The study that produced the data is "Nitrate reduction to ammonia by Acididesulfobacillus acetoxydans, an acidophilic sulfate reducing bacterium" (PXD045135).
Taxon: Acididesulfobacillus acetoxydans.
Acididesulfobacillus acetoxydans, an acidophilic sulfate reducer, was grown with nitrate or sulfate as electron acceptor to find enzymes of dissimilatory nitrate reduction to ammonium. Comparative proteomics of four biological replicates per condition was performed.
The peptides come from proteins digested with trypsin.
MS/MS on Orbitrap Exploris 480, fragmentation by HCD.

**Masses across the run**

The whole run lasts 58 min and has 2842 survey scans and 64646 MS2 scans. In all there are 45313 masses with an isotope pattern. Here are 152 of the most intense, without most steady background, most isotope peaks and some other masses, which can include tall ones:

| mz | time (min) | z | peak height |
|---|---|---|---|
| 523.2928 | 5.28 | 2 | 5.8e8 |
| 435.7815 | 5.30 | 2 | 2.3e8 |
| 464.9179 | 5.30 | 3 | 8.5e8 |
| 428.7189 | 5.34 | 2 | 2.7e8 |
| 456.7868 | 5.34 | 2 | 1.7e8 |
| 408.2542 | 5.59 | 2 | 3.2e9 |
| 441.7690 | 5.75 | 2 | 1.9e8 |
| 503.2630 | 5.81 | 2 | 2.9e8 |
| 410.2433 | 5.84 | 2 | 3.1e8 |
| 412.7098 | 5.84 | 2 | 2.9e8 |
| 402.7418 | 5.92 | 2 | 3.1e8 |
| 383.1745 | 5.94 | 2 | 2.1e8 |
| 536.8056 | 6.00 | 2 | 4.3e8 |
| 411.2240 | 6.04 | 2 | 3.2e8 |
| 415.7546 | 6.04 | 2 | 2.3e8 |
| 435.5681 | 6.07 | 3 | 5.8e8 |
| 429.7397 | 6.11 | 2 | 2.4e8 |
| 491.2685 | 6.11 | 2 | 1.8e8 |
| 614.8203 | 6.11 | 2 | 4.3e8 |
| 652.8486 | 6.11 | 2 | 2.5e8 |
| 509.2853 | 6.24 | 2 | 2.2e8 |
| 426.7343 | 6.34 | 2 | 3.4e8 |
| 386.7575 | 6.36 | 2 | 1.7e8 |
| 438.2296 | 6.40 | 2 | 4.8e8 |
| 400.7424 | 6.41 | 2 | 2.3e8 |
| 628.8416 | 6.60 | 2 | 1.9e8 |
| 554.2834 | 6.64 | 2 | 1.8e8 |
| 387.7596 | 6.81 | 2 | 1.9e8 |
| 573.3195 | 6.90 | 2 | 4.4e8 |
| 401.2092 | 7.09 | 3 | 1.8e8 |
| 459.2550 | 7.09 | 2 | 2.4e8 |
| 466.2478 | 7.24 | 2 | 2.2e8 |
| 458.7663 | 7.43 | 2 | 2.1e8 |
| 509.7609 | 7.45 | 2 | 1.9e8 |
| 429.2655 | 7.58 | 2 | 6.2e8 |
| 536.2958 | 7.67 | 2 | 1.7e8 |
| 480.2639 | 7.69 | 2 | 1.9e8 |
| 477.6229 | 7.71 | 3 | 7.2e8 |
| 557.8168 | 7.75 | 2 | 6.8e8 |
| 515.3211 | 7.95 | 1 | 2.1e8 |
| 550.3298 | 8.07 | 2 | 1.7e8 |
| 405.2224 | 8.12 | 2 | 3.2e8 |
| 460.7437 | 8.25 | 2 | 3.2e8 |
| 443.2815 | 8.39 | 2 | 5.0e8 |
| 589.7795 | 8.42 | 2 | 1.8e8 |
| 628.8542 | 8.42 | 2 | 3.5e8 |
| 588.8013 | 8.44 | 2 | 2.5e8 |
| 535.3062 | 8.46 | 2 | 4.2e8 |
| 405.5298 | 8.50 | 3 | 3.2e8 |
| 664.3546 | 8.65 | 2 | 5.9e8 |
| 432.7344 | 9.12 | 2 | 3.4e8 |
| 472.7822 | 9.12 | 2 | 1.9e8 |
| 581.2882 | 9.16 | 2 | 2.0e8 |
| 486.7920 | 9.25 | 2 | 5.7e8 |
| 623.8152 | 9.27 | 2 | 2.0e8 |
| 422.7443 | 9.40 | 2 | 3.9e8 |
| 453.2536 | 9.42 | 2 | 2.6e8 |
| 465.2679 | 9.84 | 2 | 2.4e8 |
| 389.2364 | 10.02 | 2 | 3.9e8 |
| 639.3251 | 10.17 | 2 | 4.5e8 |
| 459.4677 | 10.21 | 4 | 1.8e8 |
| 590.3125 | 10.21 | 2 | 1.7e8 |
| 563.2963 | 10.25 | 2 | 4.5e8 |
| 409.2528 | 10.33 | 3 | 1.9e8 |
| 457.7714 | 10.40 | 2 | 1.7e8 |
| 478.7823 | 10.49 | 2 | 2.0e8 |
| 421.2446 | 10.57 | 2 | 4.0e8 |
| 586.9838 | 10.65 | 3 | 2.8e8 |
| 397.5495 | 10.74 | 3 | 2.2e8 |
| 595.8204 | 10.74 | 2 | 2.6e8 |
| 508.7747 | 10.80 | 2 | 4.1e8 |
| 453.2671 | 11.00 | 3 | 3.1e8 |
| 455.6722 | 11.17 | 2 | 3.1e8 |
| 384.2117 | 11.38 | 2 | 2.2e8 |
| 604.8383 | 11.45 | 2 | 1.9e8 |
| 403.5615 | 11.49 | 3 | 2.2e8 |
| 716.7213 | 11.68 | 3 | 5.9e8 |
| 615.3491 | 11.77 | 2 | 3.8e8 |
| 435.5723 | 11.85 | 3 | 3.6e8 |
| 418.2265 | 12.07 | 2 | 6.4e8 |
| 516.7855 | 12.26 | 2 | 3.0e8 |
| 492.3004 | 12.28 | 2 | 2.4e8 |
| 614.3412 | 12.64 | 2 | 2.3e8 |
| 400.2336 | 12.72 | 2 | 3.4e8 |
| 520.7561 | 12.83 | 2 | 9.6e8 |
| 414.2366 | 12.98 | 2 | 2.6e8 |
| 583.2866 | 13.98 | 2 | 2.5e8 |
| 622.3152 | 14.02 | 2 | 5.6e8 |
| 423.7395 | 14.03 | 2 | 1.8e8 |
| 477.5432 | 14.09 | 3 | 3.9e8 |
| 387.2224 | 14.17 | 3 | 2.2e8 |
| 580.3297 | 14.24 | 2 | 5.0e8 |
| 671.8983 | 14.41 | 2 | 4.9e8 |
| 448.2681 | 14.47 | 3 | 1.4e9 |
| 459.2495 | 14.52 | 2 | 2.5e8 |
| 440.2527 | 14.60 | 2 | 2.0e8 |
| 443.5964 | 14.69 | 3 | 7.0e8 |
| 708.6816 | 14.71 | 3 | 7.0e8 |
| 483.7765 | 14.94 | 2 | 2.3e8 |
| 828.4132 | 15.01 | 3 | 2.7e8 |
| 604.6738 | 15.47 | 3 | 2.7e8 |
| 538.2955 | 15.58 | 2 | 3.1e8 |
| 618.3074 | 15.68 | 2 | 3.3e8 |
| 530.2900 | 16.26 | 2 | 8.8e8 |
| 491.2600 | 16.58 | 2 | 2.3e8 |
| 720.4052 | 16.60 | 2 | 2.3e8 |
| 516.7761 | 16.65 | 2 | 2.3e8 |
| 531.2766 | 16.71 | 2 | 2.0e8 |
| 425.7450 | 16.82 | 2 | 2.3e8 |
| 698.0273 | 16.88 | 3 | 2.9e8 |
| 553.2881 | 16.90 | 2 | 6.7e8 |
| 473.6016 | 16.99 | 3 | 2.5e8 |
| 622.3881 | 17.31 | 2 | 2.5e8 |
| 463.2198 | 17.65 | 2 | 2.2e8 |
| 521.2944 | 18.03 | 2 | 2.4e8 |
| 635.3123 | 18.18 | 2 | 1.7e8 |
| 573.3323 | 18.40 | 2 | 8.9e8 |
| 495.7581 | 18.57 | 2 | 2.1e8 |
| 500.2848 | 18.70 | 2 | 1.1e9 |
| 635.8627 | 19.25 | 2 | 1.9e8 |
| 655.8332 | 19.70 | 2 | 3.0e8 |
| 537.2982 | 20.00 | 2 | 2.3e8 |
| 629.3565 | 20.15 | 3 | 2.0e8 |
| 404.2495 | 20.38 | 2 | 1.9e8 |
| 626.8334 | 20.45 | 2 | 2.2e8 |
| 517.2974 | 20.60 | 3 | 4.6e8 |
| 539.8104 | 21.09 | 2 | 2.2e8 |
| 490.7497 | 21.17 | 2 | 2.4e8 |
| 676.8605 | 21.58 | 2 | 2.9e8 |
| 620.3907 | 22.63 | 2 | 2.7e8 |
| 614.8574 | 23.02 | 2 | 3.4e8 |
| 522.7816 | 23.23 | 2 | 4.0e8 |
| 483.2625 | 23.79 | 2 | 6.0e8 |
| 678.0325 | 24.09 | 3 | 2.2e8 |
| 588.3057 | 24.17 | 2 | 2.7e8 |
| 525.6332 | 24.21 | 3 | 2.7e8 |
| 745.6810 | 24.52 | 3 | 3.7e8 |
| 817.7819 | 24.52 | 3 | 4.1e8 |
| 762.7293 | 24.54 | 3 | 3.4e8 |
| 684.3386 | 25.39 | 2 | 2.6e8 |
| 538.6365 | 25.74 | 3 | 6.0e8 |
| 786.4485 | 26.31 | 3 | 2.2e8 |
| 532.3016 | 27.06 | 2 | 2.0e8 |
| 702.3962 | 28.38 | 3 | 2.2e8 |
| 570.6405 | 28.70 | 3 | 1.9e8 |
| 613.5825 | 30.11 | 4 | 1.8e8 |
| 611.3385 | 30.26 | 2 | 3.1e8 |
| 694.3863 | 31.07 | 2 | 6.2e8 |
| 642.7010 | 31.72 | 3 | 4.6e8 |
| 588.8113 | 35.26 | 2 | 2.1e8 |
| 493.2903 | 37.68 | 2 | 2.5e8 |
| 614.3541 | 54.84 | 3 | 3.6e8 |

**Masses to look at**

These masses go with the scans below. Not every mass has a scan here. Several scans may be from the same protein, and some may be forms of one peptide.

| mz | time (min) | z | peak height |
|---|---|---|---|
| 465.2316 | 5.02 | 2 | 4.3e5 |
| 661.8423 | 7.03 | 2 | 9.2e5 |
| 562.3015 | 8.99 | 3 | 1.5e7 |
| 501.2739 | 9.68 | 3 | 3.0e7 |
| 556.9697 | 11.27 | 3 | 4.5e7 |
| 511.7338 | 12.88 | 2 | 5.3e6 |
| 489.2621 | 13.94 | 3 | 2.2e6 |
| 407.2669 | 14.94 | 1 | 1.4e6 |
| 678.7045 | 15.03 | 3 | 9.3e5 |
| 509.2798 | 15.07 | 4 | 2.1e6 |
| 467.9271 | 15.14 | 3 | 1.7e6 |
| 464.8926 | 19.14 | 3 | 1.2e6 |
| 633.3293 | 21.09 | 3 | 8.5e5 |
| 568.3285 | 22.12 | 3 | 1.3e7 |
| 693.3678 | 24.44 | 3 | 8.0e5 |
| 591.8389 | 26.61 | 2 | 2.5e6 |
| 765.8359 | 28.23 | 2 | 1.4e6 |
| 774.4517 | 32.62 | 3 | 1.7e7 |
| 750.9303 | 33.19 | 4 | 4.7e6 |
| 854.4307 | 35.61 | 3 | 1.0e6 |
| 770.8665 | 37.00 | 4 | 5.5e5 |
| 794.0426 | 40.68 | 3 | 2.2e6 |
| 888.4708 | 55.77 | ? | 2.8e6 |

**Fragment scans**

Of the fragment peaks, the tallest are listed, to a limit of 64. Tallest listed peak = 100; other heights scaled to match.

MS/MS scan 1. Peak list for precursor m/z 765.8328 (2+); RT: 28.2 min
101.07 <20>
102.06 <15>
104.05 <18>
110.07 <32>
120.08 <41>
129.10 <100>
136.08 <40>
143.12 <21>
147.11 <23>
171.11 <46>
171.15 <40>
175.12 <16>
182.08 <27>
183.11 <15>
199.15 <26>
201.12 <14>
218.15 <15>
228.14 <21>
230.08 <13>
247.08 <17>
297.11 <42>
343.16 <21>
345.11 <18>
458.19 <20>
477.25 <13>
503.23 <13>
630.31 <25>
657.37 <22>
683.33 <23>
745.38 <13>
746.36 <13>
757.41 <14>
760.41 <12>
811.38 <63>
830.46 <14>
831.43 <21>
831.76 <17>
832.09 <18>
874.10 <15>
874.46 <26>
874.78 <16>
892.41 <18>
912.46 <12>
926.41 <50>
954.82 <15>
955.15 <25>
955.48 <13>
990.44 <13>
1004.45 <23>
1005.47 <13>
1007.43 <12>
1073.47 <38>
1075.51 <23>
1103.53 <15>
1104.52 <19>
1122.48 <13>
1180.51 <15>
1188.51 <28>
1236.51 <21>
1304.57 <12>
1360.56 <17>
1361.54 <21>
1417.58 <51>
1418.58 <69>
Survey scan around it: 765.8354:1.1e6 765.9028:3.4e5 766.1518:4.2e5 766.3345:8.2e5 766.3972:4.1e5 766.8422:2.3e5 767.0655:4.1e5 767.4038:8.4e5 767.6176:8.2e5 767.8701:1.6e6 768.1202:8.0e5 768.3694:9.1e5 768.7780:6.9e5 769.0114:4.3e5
ID: LGGDDFDQRVMDY
Match confidence: 99%
From: Chaperone protein DnaK (dnaK, A0A8S0WDN3)
Interpreted peaks: 101.07 (imm Q); 104.05 (imm M); 120.08 (imm F); 136.08 (imm Y); 143.12 (a_2); 171.11 (b_2); 182.08 (y_1); 228.14 (b_3); 230.08 (GGD internal); 297.11 (y_2); 343.16 (b_4); 345.11 (GGDD internal); 458.19 (b_5); 683.33 (y_5); 811.38 (y_6); 926.41 (y_7); 1004.45 (b_9); 1073.47 (y_8); 1103.53 (b_10); 1188.51 (y_9); 1360.56 (y_11); 1417.58 (y_12); 1418.58 (y_12 isotope)

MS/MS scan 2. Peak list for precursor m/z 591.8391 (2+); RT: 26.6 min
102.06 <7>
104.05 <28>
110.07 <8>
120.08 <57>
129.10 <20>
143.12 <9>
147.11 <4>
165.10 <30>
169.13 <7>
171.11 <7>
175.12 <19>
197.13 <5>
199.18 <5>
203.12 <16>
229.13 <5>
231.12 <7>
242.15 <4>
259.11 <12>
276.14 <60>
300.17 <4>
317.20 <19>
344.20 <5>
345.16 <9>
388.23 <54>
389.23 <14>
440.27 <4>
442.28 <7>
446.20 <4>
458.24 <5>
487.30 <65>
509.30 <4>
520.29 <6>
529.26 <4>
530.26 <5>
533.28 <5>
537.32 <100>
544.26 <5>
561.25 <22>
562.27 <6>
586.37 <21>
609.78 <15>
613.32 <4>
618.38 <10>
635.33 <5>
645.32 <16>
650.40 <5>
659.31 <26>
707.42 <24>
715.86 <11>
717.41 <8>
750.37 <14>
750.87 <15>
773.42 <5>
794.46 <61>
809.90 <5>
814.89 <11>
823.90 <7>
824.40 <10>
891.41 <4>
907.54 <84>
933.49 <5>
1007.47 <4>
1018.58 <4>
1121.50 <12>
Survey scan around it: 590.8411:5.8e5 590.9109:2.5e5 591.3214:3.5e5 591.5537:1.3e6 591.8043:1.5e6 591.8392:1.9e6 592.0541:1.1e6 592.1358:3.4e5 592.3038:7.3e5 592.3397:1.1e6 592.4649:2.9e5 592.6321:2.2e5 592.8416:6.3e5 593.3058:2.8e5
ID: FQLSGIPPAPR
Match confidence: 99%
From: Chaperone protein DnaK (dnaK, A0A8S0WDN3)
Interpreted peaks: 120.08 (imm F); 143.12 (GI-CO internal); 171.11 (GI internal); 175.12 (y_1); 242.15 (QL internal); 259.11 (b_2-NH3); 276.14 (b_2); 440.27 (y_4); 458.24 (b_4-H2O); 509.30 (y_10-H2O²⁺); 520.29 (y_5-NH3); 533.28 (b_5); 537.32 (y_5); 650.40 (y_6); 707.42 (y_7); 794.46 (y_8); 907.54 (y_9); 1018.58 (y_10-NH3)
Probable second peptide in the scan: MVNIAM(+15.99)HGHNPVLSEMVVAAAR (4+), giving 231.12 (b_2); 317.20 (y_3); 345.16 (b_3); 388.23 (y_4); 487.30 (y_5); 586.37 (y_6); 717.41 (y_7); 933.49 (y_9); 1007.47 (b_9); 1121.50 (b_10)

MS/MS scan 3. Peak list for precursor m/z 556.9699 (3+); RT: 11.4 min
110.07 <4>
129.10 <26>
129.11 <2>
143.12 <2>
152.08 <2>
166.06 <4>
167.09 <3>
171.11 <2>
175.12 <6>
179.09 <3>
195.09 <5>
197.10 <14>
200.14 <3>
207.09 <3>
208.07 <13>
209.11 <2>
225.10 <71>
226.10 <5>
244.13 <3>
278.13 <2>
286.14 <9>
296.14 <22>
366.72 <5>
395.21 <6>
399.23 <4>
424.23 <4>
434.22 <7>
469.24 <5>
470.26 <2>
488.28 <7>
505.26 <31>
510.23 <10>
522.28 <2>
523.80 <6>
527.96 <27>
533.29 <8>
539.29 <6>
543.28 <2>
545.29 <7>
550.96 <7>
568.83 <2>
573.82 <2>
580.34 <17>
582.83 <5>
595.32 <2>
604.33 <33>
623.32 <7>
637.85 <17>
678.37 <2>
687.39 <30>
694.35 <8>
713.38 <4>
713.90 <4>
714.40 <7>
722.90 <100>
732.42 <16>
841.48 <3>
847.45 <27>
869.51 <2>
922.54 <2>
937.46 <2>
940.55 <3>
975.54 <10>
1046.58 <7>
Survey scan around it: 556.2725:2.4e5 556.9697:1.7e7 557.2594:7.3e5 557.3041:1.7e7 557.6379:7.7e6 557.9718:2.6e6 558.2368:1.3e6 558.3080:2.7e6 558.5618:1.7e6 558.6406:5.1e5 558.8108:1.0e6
ID: SHAVDLAKDKVAMQR
Match confidence: 99%
From: Chaperone protein DnaK (dnaK, A0A8S0WDN3)
Interpreted peaks: 110.07 (imm H); 129.11 (imm R); 143.12 (AV-CO internal); 171.11 (AV internal); 175.12 (y_1); 197.10 (a_2); 200.14 (AK internal); 207.09 (b_2-H2O); 209.11 (HA internal); 225.10 (b_2); 244.13 (KD internal); 278.13 (b_3-H2O); 286.14 (AVD internal); 296.14 (b_3); 366.72 (y_6²⁺); 395.21 (b_4); 399.23 (AVDL internal); 424.23 (y_7²⁺); 434.22 (y_3); 469.24 (b_9²⁺); 488.28 (y_8²⁺); 505.26 (y_4); 510.23 (b_5); 523.80 (y_9²⁺); 527.96 (y_14³⁺); 533.29 (b_10²⁺); 550.96 (parent-H2O³⁺); 573.82 (b_11-H2O²⁺); 580.34 (y_10²⁺); 582.83 (b_11²⁺); 595.32 (a_6); 604.33 (y_5); 623.32 (b_6); 637.85 (y_11²⁺); 687.39 (y_12²⁺); 694.35 (b_7); 713.90 (y_13-H2O²⁺); 714.40 (y_13-NH3²⁺); 722.90 (y_13²⁺); 732.42 (y_6); 847.45 (y_7); 975.54 (y_8); 1046.58 (y_9)

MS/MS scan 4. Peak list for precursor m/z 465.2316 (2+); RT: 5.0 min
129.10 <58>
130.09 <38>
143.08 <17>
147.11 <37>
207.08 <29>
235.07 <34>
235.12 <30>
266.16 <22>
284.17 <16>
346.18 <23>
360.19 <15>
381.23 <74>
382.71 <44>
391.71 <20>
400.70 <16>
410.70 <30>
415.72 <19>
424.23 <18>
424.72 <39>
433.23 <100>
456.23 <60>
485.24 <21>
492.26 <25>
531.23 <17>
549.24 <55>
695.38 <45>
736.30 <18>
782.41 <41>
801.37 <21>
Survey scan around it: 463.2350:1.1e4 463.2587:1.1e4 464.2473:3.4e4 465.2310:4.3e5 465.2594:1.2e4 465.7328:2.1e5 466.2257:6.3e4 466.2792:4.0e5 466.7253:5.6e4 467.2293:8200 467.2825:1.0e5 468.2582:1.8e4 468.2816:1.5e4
ID: M(+15.99)SGKEPHK
Match confidence: 99%
From: Chaperone protein DnaK (dnaK, A0A8S0WDN3)
Interpreted peaks: 129.10 (y_1-H2O); 130.09 (y_1-NH3); 147.11 (y_1); 207.08 (a_2); 235.07 (b_2); 235.12 (PH internal); 284.17 (y_2); 381.23 (y_3); 382.71 (y_7-H2O²⁺); 391.71 (y_7²⁺); 433.23 (parent-CH4SO²⁺); 456.23 (parent-H2O²⁺); 492.26 (y_4-H2O); 531.23 (b_5-H2O); 549.24 (b_5); 695.38 (y_6); 782.41 (y_7)

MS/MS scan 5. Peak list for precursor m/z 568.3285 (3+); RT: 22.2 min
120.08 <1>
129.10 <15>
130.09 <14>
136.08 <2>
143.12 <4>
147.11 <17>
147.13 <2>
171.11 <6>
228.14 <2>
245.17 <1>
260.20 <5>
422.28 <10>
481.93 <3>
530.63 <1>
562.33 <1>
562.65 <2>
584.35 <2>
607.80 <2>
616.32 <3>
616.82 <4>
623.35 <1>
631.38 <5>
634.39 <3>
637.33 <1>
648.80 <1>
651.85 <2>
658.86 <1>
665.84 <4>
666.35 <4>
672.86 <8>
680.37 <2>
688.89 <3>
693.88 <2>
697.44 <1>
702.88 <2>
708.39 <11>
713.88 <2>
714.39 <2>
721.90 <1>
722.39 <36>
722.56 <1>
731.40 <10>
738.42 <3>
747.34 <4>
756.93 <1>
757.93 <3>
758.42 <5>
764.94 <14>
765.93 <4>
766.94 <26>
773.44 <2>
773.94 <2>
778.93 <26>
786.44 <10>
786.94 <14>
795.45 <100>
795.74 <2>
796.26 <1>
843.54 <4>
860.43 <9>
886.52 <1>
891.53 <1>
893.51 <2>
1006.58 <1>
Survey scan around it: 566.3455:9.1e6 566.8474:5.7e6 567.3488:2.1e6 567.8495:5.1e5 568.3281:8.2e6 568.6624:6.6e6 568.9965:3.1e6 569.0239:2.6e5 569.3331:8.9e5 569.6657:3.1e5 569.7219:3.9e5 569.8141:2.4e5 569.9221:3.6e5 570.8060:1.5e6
ID: LGGVDRFDTNRLVIK
Match confidence: 99%
From: Cell wall binding repeat 2 (DEACI_2069, A0A8S0WA60)
Interpreted peaks: 120.08 (imm F); 129.10 (y_1-H2O); 130.09 (y_1-NH3); 143.12 (a_2); 147.11 (y_1); 171.11 (b_2); 228.14 (b_3); 260.20 (y_2); 422.28 (y_7²⁺); 530.63 (y_14³⁺); 562.33 (parent-H2O³⁺); 562.65 (parent-NH3³⁺); 607.80 (b_11-NH3²⁺); 616.32 (b_11²⁺); 616.82 (b_11²⁺ isotope); 631.38 (y_10²⁺); 672.86 (b_12²⁺); 680.37 (y_11-NH3²⁺); 688.89 (y_11²⁺); 713.88 (b_13-NH3²⁺); 714.39 (b_13-NH3²⁺ isotope); 722.39 (b_13²⁺); 738.42 (y_12²⁺); 757.93 (y_13-H2O²⁺); 758.42 (y_13-NH3²⁺); 766.94 (y_13²⁺); 778.93 (b_14²⁺); 786.44 (y_14-H2O²⁺); 786.94 (y_14-NH3²⁺); 795.45 (y_14²⁺); 843.54 (y_7); 860.43 (b_8)

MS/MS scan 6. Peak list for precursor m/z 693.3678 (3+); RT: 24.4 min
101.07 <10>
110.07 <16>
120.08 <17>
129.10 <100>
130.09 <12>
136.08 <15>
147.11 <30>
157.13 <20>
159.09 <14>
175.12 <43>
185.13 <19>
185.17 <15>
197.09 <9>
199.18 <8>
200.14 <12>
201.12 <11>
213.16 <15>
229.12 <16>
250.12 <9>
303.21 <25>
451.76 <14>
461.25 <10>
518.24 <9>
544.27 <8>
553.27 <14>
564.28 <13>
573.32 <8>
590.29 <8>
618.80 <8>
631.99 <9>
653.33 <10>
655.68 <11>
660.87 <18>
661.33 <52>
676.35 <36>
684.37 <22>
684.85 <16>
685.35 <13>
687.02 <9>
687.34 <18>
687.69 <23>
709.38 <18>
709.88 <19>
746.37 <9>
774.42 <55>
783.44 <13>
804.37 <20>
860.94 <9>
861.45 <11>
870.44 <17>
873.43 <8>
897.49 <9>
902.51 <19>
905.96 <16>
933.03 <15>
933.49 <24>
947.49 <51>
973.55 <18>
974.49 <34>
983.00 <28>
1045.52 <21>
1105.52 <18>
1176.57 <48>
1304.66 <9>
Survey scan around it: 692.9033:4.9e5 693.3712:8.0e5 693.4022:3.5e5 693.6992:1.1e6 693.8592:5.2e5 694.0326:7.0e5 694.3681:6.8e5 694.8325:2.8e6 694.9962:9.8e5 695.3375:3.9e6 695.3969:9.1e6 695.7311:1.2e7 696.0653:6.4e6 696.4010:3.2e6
ID: LAGQDRYETAAKIAEAGWK
Match confidence: 99%
From: Cell wall binding repeat 2 (DEACI_2069, A0A8S0WA60)
Interpreted peaks: 101.07 (imm Q); 129.10 (y_1-H2O); 130.09 (y_1-NH3); 136.08 (imm Y); 147.11 (y_1); 157.13 (a_2); 159.09 (imm W); 185.13 (b_2); 200.14 (AK internal); 451.76 (y_8²⁺); 461.25 (y_4); 544.27 (b_10-H2O²⁺); 553.27 (b_10²⁺); 573.32 (y_11²⁺); 590.29 (y_5); 631.99 (y_17³⁺); 661.33 (y_6); 687.69 (parent-NH3³⁺); 709.38 (b_13²⁺); 709.88 (b_13²⁺ isotope); 774.42 (y_7); 873.43 (b_17²⁺); 902.51 (y_8); 947.49 (y_17²⁺); 973.55 (y_9); 974.49 (y_18-NH3²⁺); 983.00 (y_18²⁺); 1105.52 (b_10); 1176.57 (b_11); 1304.66 (b_12)

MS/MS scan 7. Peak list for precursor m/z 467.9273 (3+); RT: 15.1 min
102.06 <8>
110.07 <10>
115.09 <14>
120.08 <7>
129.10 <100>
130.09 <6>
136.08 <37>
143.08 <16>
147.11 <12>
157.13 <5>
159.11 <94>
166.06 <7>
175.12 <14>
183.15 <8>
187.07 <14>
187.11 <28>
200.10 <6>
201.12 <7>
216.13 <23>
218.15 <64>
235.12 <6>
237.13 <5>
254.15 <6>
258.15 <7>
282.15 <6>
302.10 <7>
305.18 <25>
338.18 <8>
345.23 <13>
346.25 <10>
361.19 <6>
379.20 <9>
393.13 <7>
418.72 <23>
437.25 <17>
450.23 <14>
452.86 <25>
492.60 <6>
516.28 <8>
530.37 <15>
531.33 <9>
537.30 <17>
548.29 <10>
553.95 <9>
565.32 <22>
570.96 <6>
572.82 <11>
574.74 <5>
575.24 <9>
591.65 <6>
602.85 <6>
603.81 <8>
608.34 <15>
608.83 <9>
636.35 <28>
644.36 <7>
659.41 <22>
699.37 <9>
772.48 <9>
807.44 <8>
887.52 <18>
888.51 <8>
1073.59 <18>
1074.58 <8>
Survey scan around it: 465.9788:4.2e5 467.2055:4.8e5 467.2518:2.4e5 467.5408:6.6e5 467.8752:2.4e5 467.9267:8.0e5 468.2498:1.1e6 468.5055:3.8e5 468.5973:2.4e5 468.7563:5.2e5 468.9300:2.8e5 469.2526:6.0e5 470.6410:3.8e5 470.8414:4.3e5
ID: SVAAGEDLEAIKAK
Match confidence: 99%
From: Chaperone protein DnaK (dnaK, A0A8S0WDN3)
Interpreted peaks: 102.06 (imm E); 129.10 (y_1-H2O); 130.09 (y_1-NH3); 147.11 (y_1); 159.11 (a_2); 187.11 (b_2); 200.10 (AAG internal); 201.12 (y_2-NH3); 218.15 (y_2); 258.15 (b_3); 302.10 (GED internal); 346.25 (y_3); 530.37 (y_5); 537.30 (y_10²⁺); 572.82 (y_11²⁺); 608.34 (y_12²⁺); 659.41 (y_6); 887.52 (y_8); 1073.59 (y_10)

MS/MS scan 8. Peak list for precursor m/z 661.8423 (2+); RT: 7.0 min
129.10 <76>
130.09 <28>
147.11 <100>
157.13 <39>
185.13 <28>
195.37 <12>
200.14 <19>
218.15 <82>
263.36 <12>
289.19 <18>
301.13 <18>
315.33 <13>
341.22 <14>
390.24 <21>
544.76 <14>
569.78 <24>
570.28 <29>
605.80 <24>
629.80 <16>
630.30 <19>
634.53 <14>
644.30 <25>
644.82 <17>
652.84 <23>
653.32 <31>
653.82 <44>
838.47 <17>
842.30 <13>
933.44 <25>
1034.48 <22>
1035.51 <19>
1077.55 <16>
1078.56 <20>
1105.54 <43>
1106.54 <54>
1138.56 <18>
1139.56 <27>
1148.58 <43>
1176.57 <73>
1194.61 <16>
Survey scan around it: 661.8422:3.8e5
Compared with scan 6, this peptide measures about 755.41 Da lighter. The peaks in common include scan 6's b_2, b_10, b_11 and y_1. Shifted by that mass, divided by the ion's charge: scan 6's y_17²⁺ to 569.78 (y_10²⁺ here).
ID: LAGQDRYETAAK
Match confidence: 90%
From: Cell wall binding repeat 2 (DEACI_2069, A0A8S0WA60)
Interpreted peaks: 129.10 (y_1-H2O); 130.09 (y_1-NH3); 147.11 (y_1); 157.13 (a_2); 185.13 (b_2); 200.14 (y_2-H2O); 218.15 (y_2); 289.19 (y_3); 390.24 (y_4); 544.76 (b_10-NH3²⁺); 569.78 (y_10²⁺); 570.28 (y_10²⁺ isotope); 652.84 (parent-H2O²⁺); 653.32 (parent-NH3²⁺); 653.82 (parent-NH3²⁺ isotope); 933.44 (b_8); 1034.48 (b_9); 1105.54 (b_10); 1106.54 (b_10 isotope); 1138.56 (y_10); 1148.58 (a_11); 1176.57 (b_11)

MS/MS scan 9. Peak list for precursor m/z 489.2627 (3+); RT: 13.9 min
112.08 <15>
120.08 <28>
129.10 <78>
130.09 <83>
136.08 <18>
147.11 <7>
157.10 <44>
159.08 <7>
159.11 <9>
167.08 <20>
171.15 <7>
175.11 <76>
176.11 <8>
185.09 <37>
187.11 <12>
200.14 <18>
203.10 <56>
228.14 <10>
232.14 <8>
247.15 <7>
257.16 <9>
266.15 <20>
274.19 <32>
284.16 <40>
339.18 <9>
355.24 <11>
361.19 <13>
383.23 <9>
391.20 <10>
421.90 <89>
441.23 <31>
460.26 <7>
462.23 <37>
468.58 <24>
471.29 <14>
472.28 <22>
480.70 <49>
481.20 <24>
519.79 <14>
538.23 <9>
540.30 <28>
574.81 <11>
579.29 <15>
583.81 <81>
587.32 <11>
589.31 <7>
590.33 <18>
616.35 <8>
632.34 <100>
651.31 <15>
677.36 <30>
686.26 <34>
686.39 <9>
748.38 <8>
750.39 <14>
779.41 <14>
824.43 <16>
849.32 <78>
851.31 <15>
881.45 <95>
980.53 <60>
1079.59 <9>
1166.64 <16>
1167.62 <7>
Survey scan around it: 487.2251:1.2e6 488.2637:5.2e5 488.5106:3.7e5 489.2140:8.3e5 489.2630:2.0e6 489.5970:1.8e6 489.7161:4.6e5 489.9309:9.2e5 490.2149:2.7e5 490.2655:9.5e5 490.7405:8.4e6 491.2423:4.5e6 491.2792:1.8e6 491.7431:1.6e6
ID: TTPSVVGFSKTGER
Match confidence: 99%
From: Chaperone protein DnaK (dnaK, A0A8S0WDN3)
Interpreted peaks: 120.08 (imm F); 129.10 (VG-CO internal); 157.10 (VG internal); 159.08 (TG internal); 159.11 (SV-CO internal); 175.11 (a_2); 185.09 (b_2-H2O); 187.11 (SV internal); 203.10 (b_2); 266.15 (PSV-H2O internal); 284.16 (PSV internal); 339.18 (y_6²⁺); 361.19 (y_3); 383.23 (PSVV internal); 391.20 (VGFS internal); 421.90 (y_12³⁺); 441.23 (y_8²⁺); 462.23 (y_4); 540.30 (y_10²⁺); 574.81 (y_11-H2O²⁺); 583.81 (y_11²⁺); 587.32 (PSVVGF internal); 590.33 (y_5); 632.34 (y_12²⁺); 677.36 (y_6); 824.43 (y_7); 881.45 (y_8); 980.53 (y_9); 1079.59 (y_10)

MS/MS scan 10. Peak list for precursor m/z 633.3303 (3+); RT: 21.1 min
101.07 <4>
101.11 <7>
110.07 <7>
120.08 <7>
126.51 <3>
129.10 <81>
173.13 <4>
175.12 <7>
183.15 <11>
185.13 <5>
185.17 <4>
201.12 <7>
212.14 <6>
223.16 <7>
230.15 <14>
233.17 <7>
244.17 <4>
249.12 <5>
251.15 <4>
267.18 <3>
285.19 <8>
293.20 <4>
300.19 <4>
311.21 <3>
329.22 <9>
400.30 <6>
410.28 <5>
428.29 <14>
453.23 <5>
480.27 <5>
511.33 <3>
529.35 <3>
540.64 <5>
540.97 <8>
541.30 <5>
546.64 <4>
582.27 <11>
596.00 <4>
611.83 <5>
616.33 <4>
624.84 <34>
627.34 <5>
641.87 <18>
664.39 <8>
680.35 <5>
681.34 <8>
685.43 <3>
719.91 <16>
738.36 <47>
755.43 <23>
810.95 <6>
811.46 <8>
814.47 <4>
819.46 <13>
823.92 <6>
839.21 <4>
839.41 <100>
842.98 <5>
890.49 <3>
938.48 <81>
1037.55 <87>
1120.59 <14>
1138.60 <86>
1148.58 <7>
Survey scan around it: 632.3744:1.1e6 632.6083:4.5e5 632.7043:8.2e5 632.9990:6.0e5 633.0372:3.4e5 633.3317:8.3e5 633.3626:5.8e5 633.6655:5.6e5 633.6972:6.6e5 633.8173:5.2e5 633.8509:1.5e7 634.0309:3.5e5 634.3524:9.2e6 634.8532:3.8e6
ID: EFPGGKAFSSPLAEPHAR
Match confidence: 60%
Also possible: none of these - 40%
From: Protein-glutamate methylesterase/protein-glutamine glutaminase (cheB, A0A8S0X171), if the peptide is right
Interpreted peaks: 101.11 (imm K); 110.07 (imm H); 120.08 (imm F); 175.12 (y_1); 249.12 (a_2); 480.27 (y_4); 680.35 (y_6); 890.49 (y_8)
Probable second peptide in the scan: KTVVTGVEMFR (2+), giving 230.15 (b_2); 329.22 (b_3); 453.23 (y_3); 582.27 (y_4); 681.34 (y_5); 738.36 (y_6); 814.47 (b_8); 839.41 (y_7); 938.48 (y_8); 1037.55 (y_9); 1138.60 (y_10)

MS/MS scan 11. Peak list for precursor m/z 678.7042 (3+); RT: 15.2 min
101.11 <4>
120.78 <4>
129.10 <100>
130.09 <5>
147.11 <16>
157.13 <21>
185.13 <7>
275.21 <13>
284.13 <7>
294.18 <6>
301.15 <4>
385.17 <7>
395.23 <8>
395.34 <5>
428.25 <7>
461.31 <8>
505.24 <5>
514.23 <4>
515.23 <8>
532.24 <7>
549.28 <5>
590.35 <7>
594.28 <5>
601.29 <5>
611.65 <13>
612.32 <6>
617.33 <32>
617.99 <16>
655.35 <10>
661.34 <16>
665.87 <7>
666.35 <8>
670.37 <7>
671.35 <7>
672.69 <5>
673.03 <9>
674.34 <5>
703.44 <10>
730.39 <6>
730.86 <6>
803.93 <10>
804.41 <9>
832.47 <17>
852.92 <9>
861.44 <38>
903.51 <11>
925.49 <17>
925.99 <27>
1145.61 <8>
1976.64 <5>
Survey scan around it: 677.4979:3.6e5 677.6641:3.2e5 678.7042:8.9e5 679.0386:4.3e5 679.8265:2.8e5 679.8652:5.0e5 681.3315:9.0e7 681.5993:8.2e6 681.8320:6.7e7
ID: ALKDFEGKGNAAELESVKK
Match confidence: 99%
From: Chaperone protein DnaK (dnaK, A0A8S0WDN3)
Interpreted peaks: 101.11 (imm K); 129.10 (y_1-H2O); 130.09 (y_1-NH3); 147.11 (y_1); 157.13 (a_2); 185.13 (b_2); 275.21 (y_2); 428.25 (b_4); 461.31 (y_4); 590.35 (y_5); 617.33 (y_17³⁺); 665.87 (y_13²⁺); 672.69 (parent-H2O³⁺); 673.03 (parent-NH3³⁺); 703.44 (y_6); 730.39 (y_14²⁺); 803.93 (y_15²⁺); 832.47 (y_7); 852.92 (y_16-NH3²⁺); 861.44 (y_16²⁺); 903.51 (y_8); 925.49 (y_17²⁺); 925.99 (y_17²⁺ isotope); 1145.61 (y_11)

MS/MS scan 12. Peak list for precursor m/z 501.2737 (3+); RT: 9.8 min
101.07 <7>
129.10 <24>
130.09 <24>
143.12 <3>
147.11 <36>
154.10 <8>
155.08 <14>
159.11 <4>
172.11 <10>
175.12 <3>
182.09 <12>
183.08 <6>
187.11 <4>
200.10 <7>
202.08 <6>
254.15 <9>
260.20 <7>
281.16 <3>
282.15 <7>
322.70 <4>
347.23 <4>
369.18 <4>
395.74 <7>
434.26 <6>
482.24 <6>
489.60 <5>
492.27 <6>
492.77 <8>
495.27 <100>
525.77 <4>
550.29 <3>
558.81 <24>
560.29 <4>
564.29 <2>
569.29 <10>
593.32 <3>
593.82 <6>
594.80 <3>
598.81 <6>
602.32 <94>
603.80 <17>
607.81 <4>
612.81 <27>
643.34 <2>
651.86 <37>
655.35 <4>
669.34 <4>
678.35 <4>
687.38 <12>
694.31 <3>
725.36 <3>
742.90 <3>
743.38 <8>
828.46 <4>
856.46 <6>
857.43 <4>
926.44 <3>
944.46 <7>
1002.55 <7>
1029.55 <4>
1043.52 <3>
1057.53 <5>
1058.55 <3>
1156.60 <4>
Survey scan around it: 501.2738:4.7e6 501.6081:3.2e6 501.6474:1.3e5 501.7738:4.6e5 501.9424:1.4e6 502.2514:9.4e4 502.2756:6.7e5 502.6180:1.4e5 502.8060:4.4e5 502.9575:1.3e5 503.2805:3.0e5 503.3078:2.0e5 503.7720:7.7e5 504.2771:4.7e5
ID: QAVSNPDRTVSSIK
Match confidence: 99%
From: Chaperone protein DnaK (dnaK, A0A8S0WDN3)
Interpreted peaks: 101.07 (a_1); 129.10 (y_1-H2O); 130.09 (y_1-NH3); 147.11 (y_1); 159.11 (VS-CO internal); 172.11 (a_2); 182.09 (b_2-H2O); 183.08 (b_2-NH3); 187.11 (VS internal); 200.10 (b_2); 202.08 (SN internal); 260.20 (y_2); 281.16 (b_3-H2O); 282.15 (b_3-NH3); 347.23 (y_3); 369.18 (b_4-NH3); 395.74 (y_7²⁺); 434.26 (y_4); 482.24 (b_5-H2O); 495.27 (parent-H2O³⁺); 525.77 (b_10-H2O²⁺); 550.29 (y_10-NH3²⁺); 558.81 (y_10²⁺); 569.29 (b_11-H2O²⁺); 593.32 (y_11-H2O²⁺); 593.82 (y_11-NH3²⁺); 602.32 (y_11²⁺); 612.81 (b_12-H2O²⁺); 643.34 (y_12-NH3²⁺); 651.86 (y_12²⁺); 669.34 (b_13-H2O²⁺); 678.35 (b_13²⁺); 687.38 (y_13²⁺); 694.31 (b_7-H2O)

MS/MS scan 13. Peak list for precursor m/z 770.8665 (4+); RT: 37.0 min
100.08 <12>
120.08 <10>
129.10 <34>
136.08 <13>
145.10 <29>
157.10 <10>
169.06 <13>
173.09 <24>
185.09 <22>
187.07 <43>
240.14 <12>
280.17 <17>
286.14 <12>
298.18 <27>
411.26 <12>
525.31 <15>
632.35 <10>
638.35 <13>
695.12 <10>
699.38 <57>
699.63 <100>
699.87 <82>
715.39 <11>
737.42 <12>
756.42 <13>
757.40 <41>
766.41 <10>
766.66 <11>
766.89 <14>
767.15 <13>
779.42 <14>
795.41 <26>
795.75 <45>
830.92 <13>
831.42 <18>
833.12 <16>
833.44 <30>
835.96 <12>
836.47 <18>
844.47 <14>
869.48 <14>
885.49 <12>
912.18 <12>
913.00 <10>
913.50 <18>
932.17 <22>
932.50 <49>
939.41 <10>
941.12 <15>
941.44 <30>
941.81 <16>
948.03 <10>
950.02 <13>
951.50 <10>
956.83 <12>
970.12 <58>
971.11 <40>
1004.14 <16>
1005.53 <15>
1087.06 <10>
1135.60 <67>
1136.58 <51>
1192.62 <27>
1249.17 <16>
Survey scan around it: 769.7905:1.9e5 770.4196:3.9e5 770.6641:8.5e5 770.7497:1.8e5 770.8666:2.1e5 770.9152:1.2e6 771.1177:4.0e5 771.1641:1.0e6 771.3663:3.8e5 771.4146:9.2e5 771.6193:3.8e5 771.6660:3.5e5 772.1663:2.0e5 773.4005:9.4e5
ID: ATSGNNRLGGDDFDQRVMDYMVSEFKK
Match confidence: 60%
Also possible: none of these - 40%
From: Chaperone protein DnaK (dnaK, A0A8S0WDN3), if the peptide is right
Interpreted peaks: 120.08 (imm F); 129.10 (y_1-H2O); 136.08 (imm Y); 145.10 (a_2); 173.09 (b_2); 638.35 (y_5); 737.42 (y_6); 766.89 (y_12²⁺); 830.92 (y_13²⁺); 831.42 (y_13²⁺ isotope); 941.12 (y_24³⁺); 970.12 (y_25³⁺)

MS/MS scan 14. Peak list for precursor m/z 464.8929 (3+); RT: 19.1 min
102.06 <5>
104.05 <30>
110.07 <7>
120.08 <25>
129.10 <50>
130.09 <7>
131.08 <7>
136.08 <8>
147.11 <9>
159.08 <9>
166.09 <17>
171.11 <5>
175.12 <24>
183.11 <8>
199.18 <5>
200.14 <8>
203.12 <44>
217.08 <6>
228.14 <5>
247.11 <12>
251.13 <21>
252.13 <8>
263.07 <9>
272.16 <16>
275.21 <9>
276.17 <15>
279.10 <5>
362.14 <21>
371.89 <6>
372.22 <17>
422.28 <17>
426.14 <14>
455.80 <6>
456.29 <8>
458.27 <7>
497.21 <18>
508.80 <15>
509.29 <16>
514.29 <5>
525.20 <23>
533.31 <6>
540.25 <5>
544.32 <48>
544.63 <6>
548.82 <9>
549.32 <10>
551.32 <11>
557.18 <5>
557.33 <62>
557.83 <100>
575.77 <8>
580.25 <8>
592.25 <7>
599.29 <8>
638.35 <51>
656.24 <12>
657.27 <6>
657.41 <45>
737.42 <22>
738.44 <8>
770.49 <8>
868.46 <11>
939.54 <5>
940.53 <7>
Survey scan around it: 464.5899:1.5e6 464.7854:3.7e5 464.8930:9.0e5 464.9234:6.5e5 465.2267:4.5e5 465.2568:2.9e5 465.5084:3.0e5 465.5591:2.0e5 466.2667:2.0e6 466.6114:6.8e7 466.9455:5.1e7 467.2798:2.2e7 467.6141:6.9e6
ID: VM(+15.99)DYMVSEFKK
Match confidence: 99%
From: Chaperone protein DnaK (dnaK, A0A8S0WDN3)
Interpreted peaks: 102.06 (imm E); 104.05 (imm M); 120.08 (imm F); 129.10 (y_1-H2O); 130.09 (y_1-NH3); 136.08 (imm Y); 147.11 (y_1); 183.11 (b_2-CH4SO); 247.11 (b_2); 275.21 (y_2); 362.14 (b_3); 422.28 (y_3); 426.14 (M(+15.99)DY internal); 497.21 (a_4); 525.20 (b_4); 533.31 (y_4-H2O); 551.32 (y_4); 557.18 (M(+15.99)DYM internal); 592.25 (b_5-CH4SO); 638.35 (y_5); 656.24 (b_5); 737.42 (y_6); 868.46 (y_7)

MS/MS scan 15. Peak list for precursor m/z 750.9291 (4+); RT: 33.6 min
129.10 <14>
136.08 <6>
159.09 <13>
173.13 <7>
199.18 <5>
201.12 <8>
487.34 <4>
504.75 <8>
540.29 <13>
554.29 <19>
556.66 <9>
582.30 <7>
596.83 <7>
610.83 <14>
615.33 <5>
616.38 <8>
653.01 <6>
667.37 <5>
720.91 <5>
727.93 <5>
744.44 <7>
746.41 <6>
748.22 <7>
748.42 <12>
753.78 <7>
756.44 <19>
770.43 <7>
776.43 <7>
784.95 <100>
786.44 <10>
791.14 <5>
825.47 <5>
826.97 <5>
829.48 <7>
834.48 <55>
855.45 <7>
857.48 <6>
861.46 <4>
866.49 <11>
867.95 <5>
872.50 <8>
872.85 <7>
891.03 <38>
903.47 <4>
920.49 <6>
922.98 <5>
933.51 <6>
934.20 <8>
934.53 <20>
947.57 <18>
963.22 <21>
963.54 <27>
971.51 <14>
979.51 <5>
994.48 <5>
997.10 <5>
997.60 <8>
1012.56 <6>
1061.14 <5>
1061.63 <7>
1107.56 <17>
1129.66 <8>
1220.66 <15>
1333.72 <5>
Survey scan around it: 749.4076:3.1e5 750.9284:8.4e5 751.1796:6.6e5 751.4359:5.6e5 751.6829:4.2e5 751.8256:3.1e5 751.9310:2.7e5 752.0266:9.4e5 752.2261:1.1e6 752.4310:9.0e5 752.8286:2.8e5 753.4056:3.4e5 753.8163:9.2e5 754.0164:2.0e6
ID: LSWQDIHQVILVGGSTRVPAVQEAIRK
Match confidence: 99%
From: Chaperone protein DnaK (dnaK, A0A8S0WDN3)
Interpreted peaks: 129.10 (y_1-H2O); 159.09 (imm W); 173.13 (a_2); 201.12 (b_2); 487.34 (y_4); 504.75 (b_8²⁺); 554.29 (b_9²⁺); 556.66 (y_16³⁺); 610.83 (b_10²⁺); 616.38 (y_5); 667.37 (b_11²⁺); 727.93 (y_13²⁺); 744.44 (y_6); 746.41 (parent-H2O⁴⁺); 756.44 (y_14²⁺); 776.43 (y_15-NH3²⁺); 784.95 (y_15²⁺); 791.14 (y_22³⁺); 825.47 (y_16-H2O²⁺); 829.48 (y_23³⁺); 834.48 (y_16²⁺); 867.95 (b_16²⁺); 891.03 (y_17²⁺); 934.20 (y_25³⁺); 947.57 (y_18²⁺); 963.22 (y_26³⁺); 997.10 (y_19²⁺); 997.60 (y_19²⁺ isotope); 1061.14 (y_20²⁺); 1107.56 (b_9); 1129.66 (y_21²⁺); 1220.66 (b_10); 1333.72 (b_11)

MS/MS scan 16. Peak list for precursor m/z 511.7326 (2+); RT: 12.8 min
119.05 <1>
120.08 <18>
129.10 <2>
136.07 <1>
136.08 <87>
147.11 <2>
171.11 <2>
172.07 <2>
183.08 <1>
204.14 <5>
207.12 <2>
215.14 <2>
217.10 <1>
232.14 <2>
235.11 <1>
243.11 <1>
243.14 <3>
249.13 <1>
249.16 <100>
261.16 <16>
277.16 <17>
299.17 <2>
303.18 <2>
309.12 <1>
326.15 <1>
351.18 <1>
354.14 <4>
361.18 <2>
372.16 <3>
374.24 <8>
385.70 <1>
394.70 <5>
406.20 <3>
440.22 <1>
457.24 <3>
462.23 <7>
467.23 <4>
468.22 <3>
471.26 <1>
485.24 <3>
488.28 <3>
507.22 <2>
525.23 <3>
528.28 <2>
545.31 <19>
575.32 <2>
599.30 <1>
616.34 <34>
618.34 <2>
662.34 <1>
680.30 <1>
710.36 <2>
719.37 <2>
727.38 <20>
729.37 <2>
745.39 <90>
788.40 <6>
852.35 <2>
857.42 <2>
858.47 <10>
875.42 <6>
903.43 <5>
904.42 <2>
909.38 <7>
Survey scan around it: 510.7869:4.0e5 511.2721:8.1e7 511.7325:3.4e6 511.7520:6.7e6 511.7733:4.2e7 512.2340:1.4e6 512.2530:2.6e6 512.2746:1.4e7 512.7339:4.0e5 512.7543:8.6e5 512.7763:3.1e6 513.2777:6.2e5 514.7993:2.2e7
Against scan 1, this peptide measures about 508.20 Da lighter. Shared peaks include scan 1's b_2. Shifted by that mass: scan 1's y_6 to 303.18 (y_2 here), y_9 to 680.30 (y_5 here), y_11 to 852.35 (y_7 here), y_12 to 909.38 (y_8 here).
ID: LGGDDFDQR
Match confidence: 90%
From: Chaperone protein DnaK (dnaK, A0A8S0WDN3)
Interpreted peaks: 120.08 (imm F); 171.11 (b_2); 303.18 (y_2); 680.30 (y_5); 852.35 (y_7); 909.38 (y_8)
Probable second peptide in the scan: YIEAGNLGGK (2+), giving 147.11 (y_1); 204.14 (y_2); 261.16 (y_3); 277.16 (b_2); 374.24 (y_4); 406.20 (b_3); 488.28 (y_5); 545.31 (y_6); 616.34 (y_7); 745.39 (y_8); 858.47 (y_9)

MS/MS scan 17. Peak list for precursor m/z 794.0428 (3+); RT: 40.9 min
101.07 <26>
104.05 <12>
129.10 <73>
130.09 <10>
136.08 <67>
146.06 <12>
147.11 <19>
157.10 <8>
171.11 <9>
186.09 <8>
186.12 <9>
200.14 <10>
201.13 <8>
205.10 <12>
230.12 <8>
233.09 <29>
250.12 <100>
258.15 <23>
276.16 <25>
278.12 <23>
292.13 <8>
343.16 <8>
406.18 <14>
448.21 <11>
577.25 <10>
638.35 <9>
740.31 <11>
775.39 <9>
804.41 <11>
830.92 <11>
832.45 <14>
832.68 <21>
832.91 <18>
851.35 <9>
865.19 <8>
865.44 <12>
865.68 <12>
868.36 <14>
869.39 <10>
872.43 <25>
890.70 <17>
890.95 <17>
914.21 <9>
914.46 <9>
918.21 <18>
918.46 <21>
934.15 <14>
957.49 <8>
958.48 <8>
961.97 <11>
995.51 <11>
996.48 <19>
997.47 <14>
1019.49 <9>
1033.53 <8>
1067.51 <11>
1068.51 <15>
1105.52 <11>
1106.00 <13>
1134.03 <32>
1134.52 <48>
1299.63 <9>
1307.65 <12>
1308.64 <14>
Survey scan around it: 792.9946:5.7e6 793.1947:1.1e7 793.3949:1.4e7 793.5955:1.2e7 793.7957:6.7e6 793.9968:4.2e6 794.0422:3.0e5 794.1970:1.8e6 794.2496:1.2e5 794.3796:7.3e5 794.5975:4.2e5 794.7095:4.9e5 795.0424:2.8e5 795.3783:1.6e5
ID: LGGDDFDQRVMDYMVSEFKK
Match confidence: 90%
From: Chaperone protein DnaK (dnaK, A0A8S0WDN3)
Interpreted peaks: 101.07 (imm Q); 104.05 (imm M); 129.10 (y_1-H2O); 130.09 (y_1-NH3); 136.08 (imm Y); 147.11 (y_1); 171.11 (b_2); 200.14 (a_3); 343.16 (b_4); 638.35 (y_5); 830.92 (y_13²⁺); 961.97 (y_15²⁺); 1019.49 (y_16²⁺); 1105.52 (y_18²⁺); 1134.03 (y_19²⁺)
Probable second peptide in the scan: NYQTMLDLNAGKGPVYMRTEEAIANLAKQYEGDEK (5+), giving 276.16 (y_2); 278.12 (b_2); 406.18 (b_3); 448.21 (y_4); 577.25 (y_5); 740.31 (y_6); 1067.51 (y_9)

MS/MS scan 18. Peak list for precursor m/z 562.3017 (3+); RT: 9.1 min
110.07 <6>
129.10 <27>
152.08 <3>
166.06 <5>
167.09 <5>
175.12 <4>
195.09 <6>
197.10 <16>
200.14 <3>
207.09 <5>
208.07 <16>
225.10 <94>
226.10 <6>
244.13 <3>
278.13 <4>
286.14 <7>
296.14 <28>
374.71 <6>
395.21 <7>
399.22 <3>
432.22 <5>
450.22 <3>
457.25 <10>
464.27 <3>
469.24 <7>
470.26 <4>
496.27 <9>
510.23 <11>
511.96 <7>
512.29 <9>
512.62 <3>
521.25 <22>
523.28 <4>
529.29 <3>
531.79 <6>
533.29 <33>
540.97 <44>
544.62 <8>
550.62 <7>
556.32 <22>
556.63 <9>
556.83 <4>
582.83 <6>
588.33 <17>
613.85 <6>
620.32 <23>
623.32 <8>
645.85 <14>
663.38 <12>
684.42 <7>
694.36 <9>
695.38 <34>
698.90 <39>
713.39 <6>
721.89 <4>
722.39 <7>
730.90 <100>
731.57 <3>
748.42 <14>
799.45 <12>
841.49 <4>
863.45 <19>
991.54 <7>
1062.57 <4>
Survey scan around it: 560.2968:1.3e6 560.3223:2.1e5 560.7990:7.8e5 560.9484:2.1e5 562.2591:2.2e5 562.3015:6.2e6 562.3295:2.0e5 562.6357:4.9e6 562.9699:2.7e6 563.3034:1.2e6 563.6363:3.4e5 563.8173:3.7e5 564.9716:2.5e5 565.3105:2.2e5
Relative to scan 3, this peptide measures about 16.00 Da heavier. Recurring here: that scan's b_4, b_5, b_6, b_7, b_9²⁺, b_10²⁺, b_11²⁺ and y_1. Shifted by that mass, divided by the ion's charge: scan 3's y_3 to 450.22, y_4 to 521.25, y_5 to 620.32, y_6 to 748.42, y_6²⁺ to 374.71.
ID: SHAVDLAKDKVAM(+15.99)QR
Match confidence: 99%
From: Chaperone protein DnaK (dnaK, A0A8S0WDN3)
Interpreted peaks: 110.07 (imm H); 175.12 (y_1); 197.10 (a_2); 200.14 (AK internal); 207.09 (b_2-H2O); 225.10 (b_2); 244.13 (KD internal); 278.13 (b_3-H2O); 286.14 (AVD internal); 296.14 (b_3); 374.71 (y_6²⁺); 395.21 (b_4); 432.22 (y_7²⁺); 450.22 (y_3); 457.25 (y_4-CH4SO); 464.27 (y_8-CH4SO²⁺); 469.24 (b_9²⁺); 496.27 (y_8²⁺); 510.23 (b_5); 521.25 (y_4); 523.28 (y_9-NH3²⁺); 531.79 (y_9²⁺); 533.29 (b_10²⁺); 540.97 (parent-CH4SO³⁺); 556.32 (y_5-CH4SO); 556.63 (parent-NH3³⁺); 582.83 (b_11²⁺); 588.33 (y_10²⁺); 613.85 (y_11-CH4SO²⁺); 620.32 (y_5); 623.32 (b_6); 645.85 (y_11²⁺); 663.38 (y_12-CH4SO²⁺); 684.42 (y_6-CH4SO); 694.36 (b_7); 695.38 (y_12²⁺); 698.90 (y_13-CH4SO²⁺); 721.89 (y_13-H2O²⁺); 722.39 (y_13-NH3²⁺); 730.90 (y_13²⁺); 748.42 (y_6); 799.45 (y_7-CH4SO); 863.45 (y_7); 991.54 (y_8); 1062.57 (y_9)

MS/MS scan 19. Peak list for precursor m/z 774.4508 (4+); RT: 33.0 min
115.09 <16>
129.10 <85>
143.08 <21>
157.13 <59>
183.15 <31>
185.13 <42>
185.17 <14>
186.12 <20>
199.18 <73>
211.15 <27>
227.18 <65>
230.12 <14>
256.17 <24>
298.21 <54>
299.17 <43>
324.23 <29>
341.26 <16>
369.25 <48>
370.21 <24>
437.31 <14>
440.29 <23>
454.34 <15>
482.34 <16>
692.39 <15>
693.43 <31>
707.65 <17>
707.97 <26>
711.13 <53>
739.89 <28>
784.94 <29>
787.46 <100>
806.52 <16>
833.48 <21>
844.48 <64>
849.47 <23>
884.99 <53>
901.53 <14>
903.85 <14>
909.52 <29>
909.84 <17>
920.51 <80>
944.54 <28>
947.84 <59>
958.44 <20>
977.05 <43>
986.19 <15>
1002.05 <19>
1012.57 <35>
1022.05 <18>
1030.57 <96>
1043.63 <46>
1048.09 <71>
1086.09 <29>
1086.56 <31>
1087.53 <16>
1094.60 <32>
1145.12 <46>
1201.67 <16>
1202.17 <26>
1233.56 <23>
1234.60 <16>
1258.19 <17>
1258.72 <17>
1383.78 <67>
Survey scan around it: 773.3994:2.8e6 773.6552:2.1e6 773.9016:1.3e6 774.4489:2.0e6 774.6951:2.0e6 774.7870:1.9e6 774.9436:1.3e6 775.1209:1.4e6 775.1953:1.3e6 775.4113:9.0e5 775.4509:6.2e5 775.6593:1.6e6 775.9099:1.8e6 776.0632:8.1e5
ID: ALNAPILLTQGDSLNPYTQAELKRLQVK
Match confidence: 90%
From: Cell wall binding repeat 2 (DEACI_2069, A0A8S0WA60)
Interpreted peaks: 129.10 (y_1-H2O); 157.13 (a_2); 185.13 (b_2); 299.17 (b_3); 324.23 (PIL internal); 370.21 (b_4); 437.31 (PILL internal); 693.43 (b_7); 787.46 (y_13²⁺); 806.52 (b_8); 844.48 (y_14²⁺); 944.54 (y_16²⁺); 1002.05 (y_17²⁺); 1022.05 (y_18-NH3²⁺); 1030.57 (y_18²⁺); 1086.09 (y_19-NH3²⁺); 1094.60 (y_19²⁺); 1145.12 (y_20²⁺); 1201.67 (y_21²⁺); 1202.17 (y_21²⁺ isotope); 1258.19 (y_22²⁺)
Probable second peptide in the scan: LLAALAAEGKPQDPLFQQIVAK (3+), giving 227.18 (b_2); 298.21 (b_3); 369.25 (b_4); 482.34 (b_5); 1043.63 (y_9); 1383.78 (y_12)

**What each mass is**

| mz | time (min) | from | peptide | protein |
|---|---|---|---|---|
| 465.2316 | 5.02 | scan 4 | M(+15.99)SGKEPHK | dnaK |
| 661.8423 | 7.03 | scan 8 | LAGQDRYETAAK | Cell wall binding repeat 2 (A0A8S0WA60) |
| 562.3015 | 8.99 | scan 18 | SHAVDLAKDKVAM(+15.99)QR | dnaK |
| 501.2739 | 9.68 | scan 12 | QAVSNPDRTVSSIK | dnaK |
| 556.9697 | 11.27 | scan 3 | SHAVDLAKDKVAMQR | dnaK |
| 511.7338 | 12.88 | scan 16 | LGGDDFDQR | dnaK |
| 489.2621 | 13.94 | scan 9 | TTPSVVGFSKTGER | dnaK |
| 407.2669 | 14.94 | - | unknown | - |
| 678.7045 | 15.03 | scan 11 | ALKDFEGKGNAAELESVKK | dnaK |
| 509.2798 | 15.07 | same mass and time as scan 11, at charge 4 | ALKDFEGKGNAAELESVKK | dnaK |
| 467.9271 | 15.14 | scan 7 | SVAAGEDLEAIKAK | dnaK |
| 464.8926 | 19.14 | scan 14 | VM(+15.99)DYMVSEFKK | dnaK |
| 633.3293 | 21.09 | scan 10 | EFPGGKAFSSPLAEPHAR (uncertain) | cheB, if the peptide is right |
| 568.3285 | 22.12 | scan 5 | LGGVDRFDTNRLVIK | Cell wall binding repeat 2 (A0A8S0WA60) |
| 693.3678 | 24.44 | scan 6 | LAGQDRYETAAKIAEAGWK | Cell wall binding repeat 2 (A0A8S0WA60) |
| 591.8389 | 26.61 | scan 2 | FQLSGIPPAPR | dnaK |
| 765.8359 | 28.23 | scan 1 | LGGDDFDQRVMDY | dnaK |
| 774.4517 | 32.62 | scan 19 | ALNAPILLTQGDSLNPYTQAELKRLQVK | Cell wall binding repeat 2 (A0A8S0WA60) |
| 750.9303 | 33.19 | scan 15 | LSWQDIHQVILVGGSTRVPAVQEAIRK | dnaK |
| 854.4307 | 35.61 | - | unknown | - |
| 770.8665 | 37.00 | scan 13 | ATSGNNRLGGDDFDQRVMDYMVSEFKK (uncertain) | dnaK, if the peptide is right |
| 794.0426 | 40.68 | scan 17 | LGGDDFDQRVMDYMVSEFKK | dnaK |
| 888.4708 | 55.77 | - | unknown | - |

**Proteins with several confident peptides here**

- Scans 1, 2, 3, 4, 7, 9, 11, 12, 14, 15, 16, 17 and 18: 12 peptides of Chaperone protein DnaK (dnaK, A0A8S0WDN3). These scans cover residues 35-48, 57-70, 198-232, 300-334, 428-438, 520-538 and 545-558 of its 615 residues. Scan 13 may belong here too.
- Scans 5, 6, 8 and 19: 4 peptides of Cell wall binding repeat 2 (DEACI_2069, A0A8S0WA60). These scans cover residues 53-71, 99-126 and 254-268 of its 898 residues.